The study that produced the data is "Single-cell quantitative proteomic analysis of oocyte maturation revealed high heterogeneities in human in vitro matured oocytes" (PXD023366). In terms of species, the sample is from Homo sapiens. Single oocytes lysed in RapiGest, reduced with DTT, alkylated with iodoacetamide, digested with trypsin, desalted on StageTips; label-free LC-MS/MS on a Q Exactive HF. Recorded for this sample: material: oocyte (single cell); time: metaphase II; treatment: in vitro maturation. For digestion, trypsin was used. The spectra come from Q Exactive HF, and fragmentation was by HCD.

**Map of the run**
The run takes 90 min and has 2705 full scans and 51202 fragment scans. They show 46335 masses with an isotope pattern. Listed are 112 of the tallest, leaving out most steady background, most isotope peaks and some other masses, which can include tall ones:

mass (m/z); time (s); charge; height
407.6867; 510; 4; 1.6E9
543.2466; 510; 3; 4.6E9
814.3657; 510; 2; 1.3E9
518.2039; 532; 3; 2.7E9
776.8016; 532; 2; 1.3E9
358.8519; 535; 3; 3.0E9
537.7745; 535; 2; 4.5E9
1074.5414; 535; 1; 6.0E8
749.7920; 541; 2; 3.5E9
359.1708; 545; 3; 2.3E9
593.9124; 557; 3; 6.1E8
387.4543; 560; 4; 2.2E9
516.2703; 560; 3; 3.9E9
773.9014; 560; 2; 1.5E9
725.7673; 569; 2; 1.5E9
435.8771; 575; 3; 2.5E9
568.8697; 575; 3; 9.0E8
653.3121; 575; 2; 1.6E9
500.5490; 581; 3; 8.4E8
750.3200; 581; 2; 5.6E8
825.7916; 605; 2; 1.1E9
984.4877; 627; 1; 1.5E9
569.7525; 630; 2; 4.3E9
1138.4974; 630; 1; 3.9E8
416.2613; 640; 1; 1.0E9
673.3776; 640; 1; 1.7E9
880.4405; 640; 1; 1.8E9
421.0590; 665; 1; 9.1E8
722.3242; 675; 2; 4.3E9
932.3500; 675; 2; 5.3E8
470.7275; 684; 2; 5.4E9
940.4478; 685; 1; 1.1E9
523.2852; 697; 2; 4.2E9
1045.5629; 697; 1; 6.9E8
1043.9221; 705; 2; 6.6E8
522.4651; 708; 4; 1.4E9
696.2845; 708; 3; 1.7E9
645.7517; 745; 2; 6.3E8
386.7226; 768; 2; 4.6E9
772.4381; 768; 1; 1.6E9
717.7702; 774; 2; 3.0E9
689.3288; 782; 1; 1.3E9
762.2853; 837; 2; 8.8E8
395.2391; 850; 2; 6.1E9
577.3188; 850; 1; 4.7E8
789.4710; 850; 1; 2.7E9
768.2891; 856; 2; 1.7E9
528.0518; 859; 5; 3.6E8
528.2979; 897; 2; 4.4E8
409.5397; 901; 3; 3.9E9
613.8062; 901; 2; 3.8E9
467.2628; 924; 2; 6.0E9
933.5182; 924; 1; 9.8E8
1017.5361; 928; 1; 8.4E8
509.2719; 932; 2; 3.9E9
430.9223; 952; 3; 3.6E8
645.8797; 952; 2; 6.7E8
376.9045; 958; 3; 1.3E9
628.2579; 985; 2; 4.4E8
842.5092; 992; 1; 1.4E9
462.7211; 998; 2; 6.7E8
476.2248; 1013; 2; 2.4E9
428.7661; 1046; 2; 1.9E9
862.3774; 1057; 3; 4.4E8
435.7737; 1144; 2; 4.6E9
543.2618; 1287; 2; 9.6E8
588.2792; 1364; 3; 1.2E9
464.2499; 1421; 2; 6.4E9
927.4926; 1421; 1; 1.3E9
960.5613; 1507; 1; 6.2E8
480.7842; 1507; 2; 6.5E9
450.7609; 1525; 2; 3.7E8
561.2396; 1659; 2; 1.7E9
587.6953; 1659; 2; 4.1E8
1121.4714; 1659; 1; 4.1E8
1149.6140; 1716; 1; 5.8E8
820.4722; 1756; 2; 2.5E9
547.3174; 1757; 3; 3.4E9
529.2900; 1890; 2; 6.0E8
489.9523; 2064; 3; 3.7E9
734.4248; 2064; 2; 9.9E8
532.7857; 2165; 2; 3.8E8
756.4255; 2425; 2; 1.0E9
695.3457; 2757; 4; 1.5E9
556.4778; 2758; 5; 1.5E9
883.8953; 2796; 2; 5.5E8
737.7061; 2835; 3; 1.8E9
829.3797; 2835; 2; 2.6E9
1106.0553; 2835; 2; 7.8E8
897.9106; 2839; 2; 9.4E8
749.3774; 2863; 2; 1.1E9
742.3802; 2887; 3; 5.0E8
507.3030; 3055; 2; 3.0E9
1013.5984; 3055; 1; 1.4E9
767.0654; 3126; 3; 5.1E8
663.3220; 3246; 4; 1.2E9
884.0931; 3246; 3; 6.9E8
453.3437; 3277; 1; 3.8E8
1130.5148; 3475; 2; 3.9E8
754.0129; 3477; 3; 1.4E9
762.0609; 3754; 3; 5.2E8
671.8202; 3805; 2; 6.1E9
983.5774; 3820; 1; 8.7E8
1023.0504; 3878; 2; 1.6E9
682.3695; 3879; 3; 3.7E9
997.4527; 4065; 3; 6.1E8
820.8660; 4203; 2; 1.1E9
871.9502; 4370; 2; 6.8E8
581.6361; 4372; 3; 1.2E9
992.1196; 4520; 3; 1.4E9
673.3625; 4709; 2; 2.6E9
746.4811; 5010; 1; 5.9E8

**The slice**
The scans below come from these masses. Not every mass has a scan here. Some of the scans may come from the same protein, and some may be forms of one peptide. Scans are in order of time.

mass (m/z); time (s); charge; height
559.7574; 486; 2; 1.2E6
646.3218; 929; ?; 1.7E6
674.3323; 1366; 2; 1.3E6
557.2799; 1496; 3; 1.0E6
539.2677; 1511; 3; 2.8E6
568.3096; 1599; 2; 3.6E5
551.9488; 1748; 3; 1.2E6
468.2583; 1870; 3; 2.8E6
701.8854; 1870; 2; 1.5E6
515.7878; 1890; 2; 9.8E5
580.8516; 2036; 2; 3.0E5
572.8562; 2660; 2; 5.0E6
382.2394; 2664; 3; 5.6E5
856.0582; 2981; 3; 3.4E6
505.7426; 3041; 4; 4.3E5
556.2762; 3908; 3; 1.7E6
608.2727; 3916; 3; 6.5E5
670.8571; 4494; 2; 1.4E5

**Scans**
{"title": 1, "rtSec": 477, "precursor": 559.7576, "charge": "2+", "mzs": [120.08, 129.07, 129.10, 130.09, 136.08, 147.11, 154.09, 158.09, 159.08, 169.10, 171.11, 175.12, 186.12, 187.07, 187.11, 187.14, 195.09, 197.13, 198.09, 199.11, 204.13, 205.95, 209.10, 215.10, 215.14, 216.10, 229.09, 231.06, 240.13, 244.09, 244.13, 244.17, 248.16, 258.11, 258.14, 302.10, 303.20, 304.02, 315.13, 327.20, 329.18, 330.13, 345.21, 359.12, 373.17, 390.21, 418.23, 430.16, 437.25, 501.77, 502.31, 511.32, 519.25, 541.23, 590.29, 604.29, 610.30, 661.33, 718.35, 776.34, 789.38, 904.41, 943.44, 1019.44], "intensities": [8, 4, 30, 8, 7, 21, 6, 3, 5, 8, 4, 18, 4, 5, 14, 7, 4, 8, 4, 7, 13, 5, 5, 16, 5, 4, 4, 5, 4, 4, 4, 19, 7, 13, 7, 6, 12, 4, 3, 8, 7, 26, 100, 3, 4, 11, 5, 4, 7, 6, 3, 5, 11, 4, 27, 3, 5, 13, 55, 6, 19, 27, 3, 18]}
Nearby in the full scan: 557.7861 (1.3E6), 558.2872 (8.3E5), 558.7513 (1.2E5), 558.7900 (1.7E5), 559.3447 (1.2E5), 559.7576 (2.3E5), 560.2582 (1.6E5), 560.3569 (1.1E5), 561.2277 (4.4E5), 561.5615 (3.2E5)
Peaks accounted for: 175.12 is y1 +R, 390.21 is y3 +SQ, 519.25 is y4 +E, 590.29 is y5 +A, 661.33 is y6 +A, 718.35 is y7 +G, 789.38 is y8 +A, 904.41 is y9 +D, 1019.44 is y10 +D, 215.10 is b2 +VD, 330.13 is b3 +D, 158.09 is y1-NH3, 187.11 is a2, 244.09 is int(DAG), 302.10 is int(DDA), 315.13 is int(DAGA), 359.12 is int(DDAG)
Proposed peptide: VDDAGAAESQR [high]
Protein: Oocyte-expressed protein homolog (OOEP, A6NGQ2)

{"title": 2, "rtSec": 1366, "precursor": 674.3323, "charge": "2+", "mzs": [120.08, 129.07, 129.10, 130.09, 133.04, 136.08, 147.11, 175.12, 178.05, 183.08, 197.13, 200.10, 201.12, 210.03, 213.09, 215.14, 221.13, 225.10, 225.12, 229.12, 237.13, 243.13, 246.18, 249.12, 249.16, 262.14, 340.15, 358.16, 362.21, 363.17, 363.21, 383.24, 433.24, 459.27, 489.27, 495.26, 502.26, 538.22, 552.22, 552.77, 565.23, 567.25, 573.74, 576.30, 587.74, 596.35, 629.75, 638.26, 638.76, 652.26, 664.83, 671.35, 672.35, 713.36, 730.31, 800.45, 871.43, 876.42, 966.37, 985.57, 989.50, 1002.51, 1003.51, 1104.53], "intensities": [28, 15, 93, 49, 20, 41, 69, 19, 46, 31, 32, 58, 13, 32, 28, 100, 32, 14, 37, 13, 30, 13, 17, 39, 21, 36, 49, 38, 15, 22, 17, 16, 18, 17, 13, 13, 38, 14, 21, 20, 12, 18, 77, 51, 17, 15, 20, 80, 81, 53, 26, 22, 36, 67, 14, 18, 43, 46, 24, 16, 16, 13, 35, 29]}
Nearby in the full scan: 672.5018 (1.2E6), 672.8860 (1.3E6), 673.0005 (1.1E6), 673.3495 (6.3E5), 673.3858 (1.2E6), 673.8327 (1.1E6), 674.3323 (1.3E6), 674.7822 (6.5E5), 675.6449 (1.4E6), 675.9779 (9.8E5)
Peaks accounted for: 147.11 is y1 +K, 262.14 is y2 +D, 489.27 is y4 +NL, 576.30 is y5 +S, 713.36 is y6 +H, 876.42 is y7 +Y, 989.50 is y8 +L, 495.26 is y8++, 1104.53 is y9 +D, 552.77 is y9++, 243.13 is b2 +EL, 358.16 is b3 +D, 129.10 is y1-H2O, 130.09 is y1-NH3, 225.12 is b2-H2O, 340.15 is b3-H2O, 215.14 is a2, 664.83 is precursor-H2O++, 136.08 is imm Y
Proposed peptide: ELDLYHSNLDK isolated at M+1 [high]
Protein: NACHT, LRR and PYD domains-containing protein 14 (NLRP14, Q86W24)

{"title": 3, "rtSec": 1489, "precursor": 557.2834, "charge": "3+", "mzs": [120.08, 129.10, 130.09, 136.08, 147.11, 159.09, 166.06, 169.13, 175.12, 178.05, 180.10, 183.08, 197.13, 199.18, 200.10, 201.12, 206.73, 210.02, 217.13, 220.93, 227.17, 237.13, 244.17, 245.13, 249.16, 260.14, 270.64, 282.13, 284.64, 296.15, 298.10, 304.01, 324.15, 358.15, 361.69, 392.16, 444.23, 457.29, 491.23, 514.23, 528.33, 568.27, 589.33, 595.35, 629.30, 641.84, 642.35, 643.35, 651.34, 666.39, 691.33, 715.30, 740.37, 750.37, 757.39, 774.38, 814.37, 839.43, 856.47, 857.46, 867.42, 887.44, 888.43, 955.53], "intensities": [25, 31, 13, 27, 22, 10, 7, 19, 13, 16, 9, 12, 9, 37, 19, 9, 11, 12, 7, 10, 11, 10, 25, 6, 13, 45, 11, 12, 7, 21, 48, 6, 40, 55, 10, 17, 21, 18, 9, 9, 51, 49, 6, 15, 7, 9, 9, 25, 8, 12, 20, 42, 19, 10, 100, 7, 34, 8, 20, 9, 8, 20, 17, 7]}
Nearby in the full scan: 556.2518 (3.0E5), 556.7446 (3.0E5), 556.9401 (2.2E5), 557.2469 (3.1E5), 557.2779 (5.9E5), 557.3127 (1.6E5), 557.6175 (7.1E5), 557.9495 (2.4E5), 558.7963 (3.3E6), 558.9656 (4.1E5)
Peaks accounted for: 147.11 is y1 +K, 244.17 is y2 +P, 457.29 is y4 +GR, 528.33 is y5 +A, 643.35 is y6 +D, 757.39 is y7 +N, 856.47 is y8 +V, 955.53 is y9 +V, 324.15 is b2 +HW, 568.27 is b4 +PF, 284.64 is b4++, 715.30 is b5 +M[Oxidation], 358.15 is b5++, 814.37 is b6 +V, 129.10 is y1-H2O, 130.09 is y1-NH3, 740.37 is y7-NH3, 839.43 is y8-NH3, 296.15 is a2, 217.13 is int(PF-CO), 245.13 is int(PF), 392.16 is int(PFM[Oxidation]), 491.23 is int(PFM[Oxidation]V), 120.08 is imm F, 159.09 is imm W
Proposed peptide: HWPFM[Oxidation]VVNDAGRPK [high]
Protein: Heat shock cognate 71 kDa protein (HSPA8, P11142)

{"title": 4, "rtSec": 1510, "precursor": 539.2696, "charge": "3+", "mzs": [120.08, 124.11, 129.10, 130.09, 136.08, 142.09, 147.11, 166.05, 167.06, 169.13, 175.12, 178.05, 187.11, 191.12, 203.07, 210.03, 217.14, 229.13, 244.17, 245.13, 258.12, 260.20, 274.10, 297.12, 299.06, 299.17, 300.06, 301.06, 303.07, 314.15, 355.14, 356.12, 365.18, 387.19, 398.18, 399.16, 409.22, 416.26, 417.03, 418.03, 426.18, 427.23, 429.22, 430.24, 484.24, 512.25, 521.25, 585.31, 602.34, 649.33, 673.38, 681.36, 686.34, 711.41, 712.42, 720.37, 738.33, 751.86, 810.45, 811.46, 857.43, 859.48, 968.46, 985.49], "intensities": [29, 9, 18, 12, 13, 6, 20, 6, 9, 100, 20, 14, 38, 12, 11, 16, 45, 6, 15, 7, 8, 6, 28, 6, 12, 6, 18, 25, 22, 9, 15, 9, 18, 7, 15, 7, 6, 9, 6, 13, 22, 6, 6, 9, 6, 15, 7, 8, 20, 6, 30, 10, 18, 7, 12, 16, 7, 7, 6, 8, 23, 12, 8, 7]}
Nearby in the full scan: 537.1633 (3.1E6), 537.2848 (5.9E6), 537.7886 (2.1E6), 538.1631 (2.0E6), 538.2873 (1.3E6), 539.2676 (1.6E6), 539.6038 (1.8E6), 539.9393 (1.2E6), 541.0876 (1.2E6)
Peaks accounted for: 147.11 is y1 +K, 260.20 is y2 +L, 649.33 is y5 +QC[Carbamidomethyl]T, 720.37 is y6 +A, 857.43 is y7 +H, 429.22 is y7++, 985.49 is y8 +Q, 585.31 is y10++ +AL, 686.34 is y12++ +SD, 751.86 is y13++ +M, 245.13 is b2 +LM, 129.10 is y1-H2O, 130.09 is y1-NH3, 968.46 is y8-NH3, 217.14 is a2, 274.10 is int(SDA), 387.19 is int(SDAL)
Proposed peptide: LMSDALQHAQC[Carbamidomethyl]TLK [high]
Protein: NACHT, LRR and PYD domains-containing protein 14 (NLRP14, Q86W24)

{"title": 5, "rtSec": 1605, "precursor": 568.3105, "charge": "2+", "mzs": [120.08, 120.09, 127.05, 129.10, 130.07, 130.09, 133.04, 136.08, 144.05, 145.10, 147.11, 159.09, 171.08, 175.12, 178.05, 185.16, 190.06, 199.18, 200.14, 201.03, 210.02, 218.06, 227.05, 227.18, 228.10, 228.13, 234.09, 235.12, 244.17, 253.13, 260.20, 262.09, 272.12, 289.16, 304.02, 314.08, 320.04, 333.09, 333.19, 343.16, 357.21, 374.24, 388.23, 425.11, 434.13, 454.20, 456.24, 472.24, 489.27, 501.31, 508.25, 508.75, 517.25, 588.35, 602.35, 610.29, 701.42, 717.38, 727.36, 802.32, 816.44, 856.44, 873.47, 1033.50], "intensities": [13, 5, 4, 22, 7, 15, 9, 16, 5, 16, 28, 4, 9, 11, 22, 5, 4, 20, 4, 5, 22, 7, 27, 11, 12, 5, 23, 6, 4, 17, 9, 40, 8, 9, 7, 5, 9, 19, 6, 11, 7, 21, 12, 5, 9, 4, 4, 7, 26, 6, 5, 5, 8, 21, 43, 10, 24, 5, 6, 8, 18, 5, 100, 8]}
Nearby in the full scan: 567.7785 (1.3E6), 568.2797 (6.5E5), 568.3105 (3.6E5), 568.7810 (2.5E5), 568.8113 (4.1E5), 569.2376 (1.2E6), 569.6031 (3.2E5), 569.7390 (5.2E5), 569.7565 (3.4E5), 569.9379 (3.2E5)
Peaks accounted for: 253.13 is y2 +PH, 454.20 is y4 +SN, 610.29 is y6 +GV, 227.18 is b2 +LL, 235.12 is y2-H2O, 199.18 is a2
Proposed peptide: LLEAVGVSNPH [medium]
Protein: NACHT, LRR and PYD domains-containing protein 14 (NLRP14, Q86W24), if the peptide is right

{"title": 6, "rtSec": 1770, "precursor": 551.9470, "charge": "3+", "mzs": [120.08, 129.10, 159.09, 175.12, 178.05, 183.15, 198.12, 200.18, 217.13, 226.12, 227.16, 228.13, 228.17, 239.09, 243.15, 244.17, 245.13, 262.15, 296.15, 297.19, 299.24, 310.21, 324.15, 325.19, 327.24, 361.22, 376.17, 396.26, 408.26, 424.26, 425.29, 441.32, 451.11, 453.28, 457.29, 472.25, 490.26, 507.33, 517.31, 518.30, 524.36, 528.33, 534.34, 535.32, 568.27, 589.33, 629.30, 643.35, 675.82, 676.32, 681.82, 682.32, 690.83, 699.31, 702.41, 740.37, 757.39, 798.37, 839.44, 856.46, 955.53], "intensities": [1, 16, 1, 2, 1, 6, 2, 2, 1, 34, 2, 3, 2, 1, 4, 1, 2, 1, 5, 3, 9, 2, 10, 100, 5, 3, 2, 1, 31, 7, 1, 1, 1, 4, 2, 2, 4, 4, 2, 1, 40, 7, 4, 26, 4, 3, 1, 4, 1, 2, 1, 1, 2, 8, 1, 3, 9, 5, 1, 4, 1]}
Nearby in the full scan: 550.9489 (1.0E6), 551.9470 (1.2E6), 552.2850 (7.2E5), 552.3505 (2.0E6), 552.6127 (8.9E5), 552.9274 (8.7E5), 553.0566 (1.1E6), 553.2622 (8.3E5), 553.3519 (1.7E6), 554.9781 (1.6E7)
Relative to scan 3, this peptide measures about 16.01 Da lighter. The peaks in common include scan 3's b4, y2, y4, y5, y6, y7, y8 and y9. Shifted by that mass: that scan's b5 to 699.31, b6 to 798.37.
Peaks accounted for: 244.17 is y2 +PK, 457.29 is y4 +GR, 528.33 is y5 +A, 643.35 is y6 +D, 757.39 is y7 +N, 856.46 is y8 +V, 955.53 is y9 +V, 324.15 is b2 +HW, 568.27 is b4 +PF, 699.31 is b5 +M, 798.37 is b6 +V, 129.10 is y1-H2O, 740.37 is y7-NH3, 839.44 is y8-NH3, 296.15 is a2, 120.08 is imm F, 159.09 is imm W
Proposed peptide: HWPFMVVNDAGRPK [high]
Protein: Heat shock cognate 71 kDa protein (HSPA8, P11142)

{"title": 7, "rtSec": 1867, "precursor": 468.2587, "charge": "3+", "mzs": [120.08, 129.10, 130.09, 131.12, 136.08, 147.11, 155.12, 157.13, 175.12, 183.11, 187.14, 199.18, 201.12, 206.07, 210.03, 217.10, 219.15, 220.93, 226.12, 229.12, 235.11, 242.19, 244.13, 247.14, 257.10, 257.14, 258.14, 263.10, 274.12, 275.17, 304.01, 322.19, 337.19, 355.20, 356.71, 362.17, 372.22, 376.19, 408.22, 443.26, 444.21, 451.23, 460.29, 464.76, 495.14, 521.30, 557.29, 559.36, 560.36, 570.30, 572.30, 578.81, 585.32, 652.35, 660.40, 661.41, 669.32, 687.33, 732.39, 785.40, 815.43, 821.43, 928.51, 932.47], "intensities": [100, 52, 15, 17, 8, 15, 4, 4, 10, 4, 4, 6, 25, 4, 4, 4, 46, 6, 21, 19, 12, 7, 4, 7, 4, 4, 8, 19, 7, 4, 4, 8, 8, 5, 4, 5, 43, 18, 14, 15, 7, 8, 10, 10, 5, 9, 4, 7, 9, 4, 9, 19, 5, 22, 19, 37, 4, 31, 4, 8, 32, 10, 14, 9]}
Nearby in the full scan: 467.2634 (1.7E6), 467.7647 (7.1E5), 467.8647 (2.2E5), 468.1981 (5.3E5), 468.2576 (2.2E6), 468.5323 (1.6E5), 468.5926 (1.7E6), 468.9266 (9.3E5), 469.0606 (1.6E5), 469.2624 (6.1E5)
Peaks accounted for: 147.11 is y1 +K, 275.17 is y2 +Q, 372.22 is y3 +P, 443.26 is y4 +A, 572.30 is y5 +E, 687.33 is y6 +D, 815.43 is y7 +K, 408.22 is y7++, 928.51 is y8 +L, 464.76 is y8++, 521.30 is y9++ +L, 578.81 is y10++ +D, 652.35 is y11++ +F, 247.14 is b2 +VF, 362.17 is b3 +D, 129.10 is y1-H2O, 130.09 is y1-NH3, 258.14 is y2-NH3, 355.20 is y3-NH3, 669.32 is y6-H2O, 570.30 is y10-NH3++, 219.15 is a2, 201.12 is int(DL-CO), 226.12 is int(PQ), 229.12 is int(DL), 235.11 is int(FD-CO), 242.19 is int(LK), 244.13 is int(KD), 263.10 is int(FD), 376.19 is int(FDL), 444.21 is int(KDEA), 120.08 is imm F
Proposed peptide: VFDLLKDEAPQK [high]
Protein: Probable bifunctional dTTP/UTP pyrophosphatase/methyltransferase protein (ASMTL, O95671)

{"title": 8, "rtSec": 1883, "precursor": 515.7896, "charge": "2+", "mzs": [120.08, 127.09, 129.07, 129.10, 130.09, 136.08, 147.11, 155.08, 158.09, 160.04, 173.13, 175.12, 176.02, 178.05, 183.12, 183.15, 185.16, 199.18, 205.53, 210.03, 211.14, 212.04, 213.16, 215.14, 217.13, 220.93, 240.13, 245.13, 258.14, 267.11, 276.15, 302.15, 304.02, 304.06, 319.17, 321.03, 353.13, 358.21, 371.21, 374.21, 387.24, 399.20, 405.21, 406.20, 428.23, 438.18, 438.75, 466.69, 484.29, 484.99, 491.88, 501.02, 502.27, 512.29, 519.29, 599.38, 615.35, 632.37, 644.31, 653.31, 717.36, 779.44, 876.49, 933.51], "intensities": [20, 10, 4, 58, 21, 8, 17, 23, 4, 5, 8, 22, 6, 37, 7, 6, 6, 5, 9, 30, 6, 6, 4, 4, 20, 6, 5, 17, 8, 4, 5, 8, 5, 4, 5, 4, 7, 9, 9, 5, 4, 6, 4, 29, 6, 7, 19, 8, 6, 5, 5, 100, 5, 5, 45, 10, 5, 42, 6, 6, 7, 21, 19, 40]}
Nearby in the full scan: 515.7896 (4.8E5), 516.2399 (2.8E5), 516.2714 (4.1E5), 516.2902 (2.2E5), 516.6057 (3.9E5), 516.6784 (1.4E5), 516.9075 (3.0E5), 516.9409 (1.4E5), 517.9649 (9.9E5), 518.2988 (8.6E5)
Peaks accounted for: 175.12 is y1 +R, 319.17 is y3 +GS, 406.20 is y4 +S, 519.29 is y5 +L, 632.37 is y6 +L, 779.44 is y7 +F, 876.49 is y8 +P, 438.75 is y8++, 933.51 is y9 +G, 155.08 is b2 +PG, 399.20 is b4 +PF, 512.29 is b5 +L, 158.09 is y1-NH3, 615.35 is y6-NH3, 127.09 is a2, 371.21 is a4, 484.29 is a5, 217.13 is int(PF-CO), 240.13 is int(LSG-H2O), 245.13 is int(PF), 258.14 is int(LSG), 302.15 is int(GPF), 358.21 is int(PFL), 120.08 is imm F
Proposed peptide: PGPFLLSGSR [high]
Protein: Platelet-activating factor acetylhydrolase IB subunit beta (PAFAH1B1, P43034)

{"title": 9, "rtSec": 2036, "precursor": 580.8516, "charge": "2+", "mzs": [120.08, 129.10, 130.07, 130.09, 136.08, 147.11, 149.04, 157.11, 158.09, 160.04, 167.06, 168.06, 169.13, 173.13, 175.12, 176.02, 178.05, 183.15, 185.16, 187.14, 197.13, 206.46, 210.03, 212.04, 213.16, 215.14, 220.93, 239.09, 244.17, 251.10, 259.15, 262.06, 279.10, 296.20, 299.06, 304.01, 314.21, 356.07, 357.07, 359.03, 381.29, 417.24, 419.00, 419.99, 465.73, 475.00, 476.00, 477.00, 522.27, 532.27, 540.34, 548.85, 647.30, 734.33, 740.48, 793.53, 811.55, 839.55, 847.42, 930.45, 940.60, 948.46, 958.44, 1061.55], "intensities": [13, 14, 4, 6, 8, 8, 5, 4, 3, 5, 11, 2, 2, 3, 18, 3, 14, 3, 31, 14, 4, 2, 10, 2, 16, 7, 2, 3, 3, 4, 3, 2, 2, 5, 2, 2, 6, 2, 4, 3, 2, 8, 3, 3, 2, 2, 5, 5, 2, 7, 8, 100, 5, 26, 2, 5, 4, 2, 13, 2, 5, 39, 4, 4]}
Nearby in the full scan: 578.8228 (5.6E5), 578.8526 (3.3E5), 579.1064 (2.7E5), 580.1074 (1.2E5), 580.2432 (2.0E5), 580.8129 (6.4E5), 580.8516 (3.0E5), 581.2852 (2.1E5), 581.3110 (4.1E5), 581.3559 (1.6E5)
Peaks accounted for: 175.12 is y1 +R, 314.21 is b5++, 740.48 is b6 +L, 839.55 is b7 +V, 157.11 is y1-H2O, 158.09 is y1-NH3, 793.53 is y7-CH4SO, 940.60 is y8-CH4SO, 811.55 is a7, 548.85 is precursor-CH4SO++, 120.08 is imm F
Proposed peptide: RFPIILVM[Oxidation]R [fairly high]
Protein: Oocyte-secreted protein 4A (OOSP4A, A0A2R8YFL7)

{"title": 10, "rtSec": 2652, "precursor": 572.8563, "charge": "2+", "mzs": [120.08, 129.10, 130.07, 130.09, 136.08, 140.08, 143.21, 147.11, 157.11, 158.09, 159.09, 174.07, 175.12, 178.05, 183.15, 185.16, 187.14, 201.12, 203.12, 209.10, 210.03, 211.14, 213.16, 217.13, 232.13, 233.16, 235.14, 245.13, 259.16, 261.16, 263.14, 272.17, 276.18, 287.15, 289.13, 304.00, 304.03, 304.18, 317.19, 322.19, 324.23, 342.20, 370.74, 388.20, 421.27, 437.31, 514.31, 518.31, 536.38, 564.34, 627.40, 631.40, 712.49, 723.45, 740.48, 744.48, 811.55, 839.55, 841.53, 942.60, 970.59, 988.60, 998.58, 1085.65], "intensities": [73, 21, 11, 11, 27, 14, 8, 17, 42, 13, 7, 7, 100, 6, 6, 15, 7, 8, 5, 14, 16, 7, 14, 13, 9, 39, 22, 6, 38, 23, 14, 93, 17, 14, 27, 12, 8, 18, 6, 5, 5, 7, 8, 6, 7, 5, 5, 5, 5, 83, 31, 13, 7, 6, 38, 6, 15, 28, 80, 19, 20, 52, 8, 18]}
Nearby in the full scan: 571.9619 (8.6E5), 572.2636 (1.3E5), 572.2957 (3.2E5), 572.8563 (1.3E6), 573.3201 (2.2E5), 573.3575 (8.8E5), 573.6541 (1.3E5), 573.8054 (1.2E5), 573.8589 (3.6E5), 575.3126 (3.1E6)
Compared with scan 9, the neutral mass is about 15.99 Da lighter. The peaks in common include scan 9's b6, b7 and y1.
Peaks accounted for: 175.12 is y1 +R, 518.31 is y4 +LVM, 631.40 is y5 +I, 744.48 is y6 +I, 841.53 is y7 +P, 421.27 is y7++, 988.60 is y8 +F, 304.18 is b2 +RF, 514.31 is b4 +PI, 627.40 is b5 +I, 740.48 is b6 +L, 370.74 is b6++, 839.55 is b7 +V, 970.59 is b8 +M, 157.11 is y1-H2O, 158.09 is y1-NH3, 289.13 is y2-NH3, 388.20 is y3-NH3, 287.15 is b2-NH3, 723.45 is b6-NH3, 276.18 is a2, 712.49 is a6, 811.55 is a7, 942.60 is a8, 564.34 is precursor-NH3++, 183.15 is int(PI-CO), 185.16 is int(LV-CO), 211.14 is int(PI), 213.16 is int(LV), 217.13 is int(FP-CO), 245.13 is int(FP), 324.23 is int(PII), 437.31 is int(PIIL), 536.38 is int(PIILV), 120.08 is imm F
Proposed peptide: RFPIILVMR [high]
Protein: Oocyte-secreted protein 4A (OOSP4A, A0A2R8YFL7)

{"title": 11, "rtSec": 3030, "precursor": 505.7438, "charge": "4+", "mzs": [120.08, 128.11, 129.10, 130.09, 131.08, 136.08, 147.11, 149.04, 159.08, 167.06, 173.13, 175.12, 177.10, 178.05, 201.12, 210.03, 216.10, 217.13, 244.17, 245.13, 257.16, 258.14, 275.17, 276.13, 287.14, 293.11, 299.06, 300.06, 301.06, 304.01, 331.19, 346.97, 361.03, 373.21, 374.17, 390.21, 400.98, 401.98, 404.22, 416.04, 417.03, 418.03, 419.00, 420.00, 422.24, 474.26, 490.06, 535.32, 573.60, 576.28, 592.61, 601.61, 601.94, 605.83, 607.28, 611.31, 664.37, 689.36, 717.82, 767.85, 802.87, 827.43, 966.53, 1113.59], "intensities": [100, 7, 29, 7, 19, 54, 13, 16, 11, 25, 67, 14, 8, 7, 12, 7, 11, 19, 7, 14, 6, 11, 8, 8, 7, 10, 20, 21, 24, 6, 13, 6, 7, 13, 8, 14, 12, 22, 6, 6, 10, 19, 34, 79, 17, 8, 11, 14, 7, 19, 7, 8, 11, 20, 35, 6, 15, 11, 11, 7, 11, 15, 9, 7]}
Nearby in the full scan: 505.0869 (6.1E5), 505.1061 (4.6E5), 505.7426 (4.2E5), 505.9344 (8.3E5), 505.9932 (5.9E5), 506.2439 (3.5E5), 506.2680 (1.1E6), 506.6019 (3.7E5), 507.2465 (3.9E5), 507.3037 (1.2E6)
Peaks accounted for: no ion series assigned
Proposed peptide: unidentified

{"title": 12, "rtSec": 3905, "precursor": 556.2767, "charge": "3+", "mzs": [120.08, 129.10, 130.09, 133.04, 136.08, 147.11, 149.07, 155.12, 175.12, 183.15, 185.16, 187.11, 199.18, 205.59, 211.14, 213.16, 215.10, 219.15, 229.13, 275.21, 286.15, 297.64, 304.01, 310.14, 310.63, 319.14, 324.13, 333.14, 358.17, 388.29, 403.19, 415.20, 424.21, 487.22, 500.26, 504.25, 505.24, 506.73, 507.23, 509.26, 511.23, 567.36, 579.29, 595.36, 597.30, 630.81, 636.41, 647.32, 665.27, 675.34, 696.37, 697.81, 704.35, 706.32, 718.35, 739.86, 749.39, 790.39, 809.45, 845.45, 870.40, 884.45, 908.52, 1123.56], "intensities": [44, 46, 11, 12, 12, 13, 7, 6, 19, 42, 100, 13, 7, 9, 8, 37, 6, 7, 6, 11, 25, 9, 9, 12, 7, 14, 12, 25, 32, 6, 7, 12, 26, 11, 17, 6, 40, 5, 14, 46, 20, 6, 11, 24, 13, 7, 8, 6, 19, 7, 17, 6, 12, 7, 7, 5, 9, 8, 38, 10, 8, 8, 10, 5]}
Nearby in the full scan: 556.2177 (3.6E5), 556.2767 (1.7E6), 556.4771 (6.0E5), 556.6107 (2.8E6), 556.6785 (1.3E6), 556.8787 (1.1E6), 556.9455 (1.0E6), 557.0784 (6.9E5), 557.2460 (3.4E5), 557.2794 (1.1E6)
Peaks accounted for: no ion series assigned
Proposed peptide: no reliable match

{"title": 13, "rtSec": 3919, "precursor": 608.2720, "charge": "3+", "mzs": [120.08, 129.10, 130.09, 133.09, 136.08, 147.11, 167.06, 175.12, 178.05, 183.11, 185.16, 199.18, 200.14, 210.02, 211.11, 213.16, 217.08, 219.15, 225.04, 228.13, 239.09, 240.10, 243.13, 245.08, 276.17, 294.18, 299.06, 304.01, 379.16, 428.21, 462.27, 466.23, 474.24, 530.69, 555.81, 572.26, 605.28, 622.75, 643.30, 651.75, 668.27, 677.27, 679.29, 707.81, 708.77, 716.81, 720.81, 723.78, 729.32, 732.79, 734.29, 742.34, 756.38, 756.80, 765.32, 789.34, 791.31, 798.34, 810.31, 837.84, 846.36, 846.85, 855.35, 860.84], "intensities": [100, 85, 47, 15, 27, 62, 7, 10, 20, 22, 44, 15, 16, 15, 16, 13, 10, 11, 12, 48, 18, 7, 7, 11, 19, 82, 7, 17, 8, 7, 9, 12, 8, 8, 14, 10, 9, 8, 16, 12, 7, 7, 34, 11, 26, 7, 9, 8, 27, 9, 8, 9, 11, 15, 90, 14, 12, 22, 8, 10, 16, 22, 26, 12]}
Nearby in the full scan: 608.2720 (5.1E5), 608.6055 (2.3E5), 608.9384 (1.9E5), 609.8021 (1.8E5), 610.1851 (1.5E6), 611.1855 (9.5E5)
Peaks accounted for: 147.11 is y1 +K, 294.18 is y2 +F, 466.23 is y4 +GD, 798.34 is y14++, 855.35 is y15++ +N, 228.13 is b2 +LN, 129.10 is y1-H2O, 130.09 is y1-NH3, 276.17 is y2-H2O, 732.79 is y13-H2O++, 846.36 is y15-H2O++, 846.85 is y15-NH3++, 211.11 is b2-NH3, 200.14 is a2, 120.08 is imm F, 136.08 is imm Y
Proposed peptide: LNLEAINYMAADGDFK + a calcium ion in place of two protons (+37.947 Da) (site open) [low]
Protein: Galectin-1 (LGALS1, P09382), if the peptide is right

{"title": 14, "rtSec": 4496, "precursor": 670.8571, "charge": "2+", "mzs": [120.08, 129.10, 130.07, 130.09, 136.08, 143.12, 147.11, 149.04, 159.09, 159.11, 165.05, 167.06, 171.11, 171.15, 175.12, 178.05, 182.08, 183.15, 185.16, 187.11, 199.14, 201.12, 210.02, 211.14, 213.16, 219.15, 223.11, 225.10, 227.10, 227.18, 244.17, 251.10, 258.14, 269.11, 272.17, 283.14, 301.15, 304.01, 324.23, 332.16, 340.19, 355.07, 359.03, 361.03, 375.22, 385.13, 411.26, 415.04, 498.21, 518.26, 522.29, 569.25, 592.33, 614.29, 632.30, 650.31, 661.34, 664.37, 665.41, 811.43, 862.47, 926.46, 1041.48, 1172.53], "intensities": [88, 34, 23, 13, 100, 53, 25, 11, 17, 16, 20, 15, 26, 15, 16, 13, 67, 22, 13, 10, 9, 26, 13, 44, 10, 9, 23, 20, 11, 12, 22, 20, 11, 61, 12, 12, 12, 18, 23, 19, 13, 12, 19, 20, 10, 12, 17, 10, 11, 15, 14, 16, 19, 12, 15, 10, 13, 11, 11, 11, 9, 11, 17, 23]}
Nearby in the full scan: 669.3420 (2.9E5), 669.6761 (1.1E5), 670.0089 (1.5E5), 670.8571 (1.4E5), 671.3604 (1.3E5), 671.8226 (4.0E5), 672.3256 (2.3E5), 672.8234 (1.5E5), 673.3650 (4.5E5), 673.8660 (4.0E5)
Peaks accounted for: 182.08 is y1 +Y, 269.11 is y2 +S, 592.33 is y5 +PLL, 187.11 is b2 +VS, 650.31 is b6, 251.10 is y2-H2O, 332.16 is b3-H2O, 632.30 is b6-H2O, 159.11 is a2, 283.14 is int(VNS-H2O), 301.15 is int(VNS), 324.23 is int(PLL), 411.26 is int(PLLS), 136.08 is imm Y
Proposed peptide: VSYVNSVPLLSY [fairly high]
Protein: Oocyte-secreted protein 4A (OOSP4A, A0A2R8YFL7)

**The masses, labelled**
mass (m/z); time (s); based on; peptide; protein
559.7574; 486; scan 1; VDDAGAAESQR; OOEP
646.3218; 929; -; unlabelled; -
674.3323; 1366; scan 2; ELDLYHSNLDK isolated at M+1; NLRP14
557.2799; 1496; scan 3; HWPFM[Oxidation]VVNDAGRPK; HSPA8
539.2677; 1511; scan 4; LMSDALQHAQC[Carbamidomethyl]TLK; NLRP14
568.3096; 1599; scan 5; LLEAVGVSNPH (uncertain); NLRP14, if the peptide is right
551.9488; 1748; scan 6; HWPFMVVNDAGRPK; HSPA8
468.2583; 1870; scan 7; VFDLLKDEAPQK; ASMTL
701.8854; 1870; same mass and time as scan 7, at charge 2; VFDLLKDEAPQK; ASMTL
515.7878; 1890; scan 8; PGPFLLSGSR; PAFAH1B1
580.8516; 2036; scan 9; RFPIILVM[Oxidation]R; OOSP4A
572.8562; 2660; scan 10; RFPIILVMR; OOSP4A
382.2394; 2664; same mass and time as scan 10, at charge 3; RFPIILVMR; OOSP4A
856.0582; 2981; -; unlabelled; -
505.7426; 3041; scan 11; unlabelled; -
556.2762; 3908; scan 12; unlabelled; -
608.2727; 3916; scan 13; LNLEAINYMAADGDFK with a calcium ion in place of two protons (+37.947 Da) (unlocalised) (only a guess); LGALS1, if the peptide is right
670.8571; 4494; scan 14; VSYVNSVPLLSY; OOSP4A

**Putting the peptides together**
- Scans 2 and 4: 2 peptides of NACHT, LRR and PYD domains-containing protein 14 (NLRP14, Q86W24). These scans cover residues 677-687 and 862-875 of its 1093 residues. Scan 5 may belong here too.
- Scans 9, 10 and 14: 2 peptides of Oocyte-secreted protein 4A (OOSP4A, A0A2R8YFL7). These scans cover residues 116-124 and 157-168 of its 184 residues.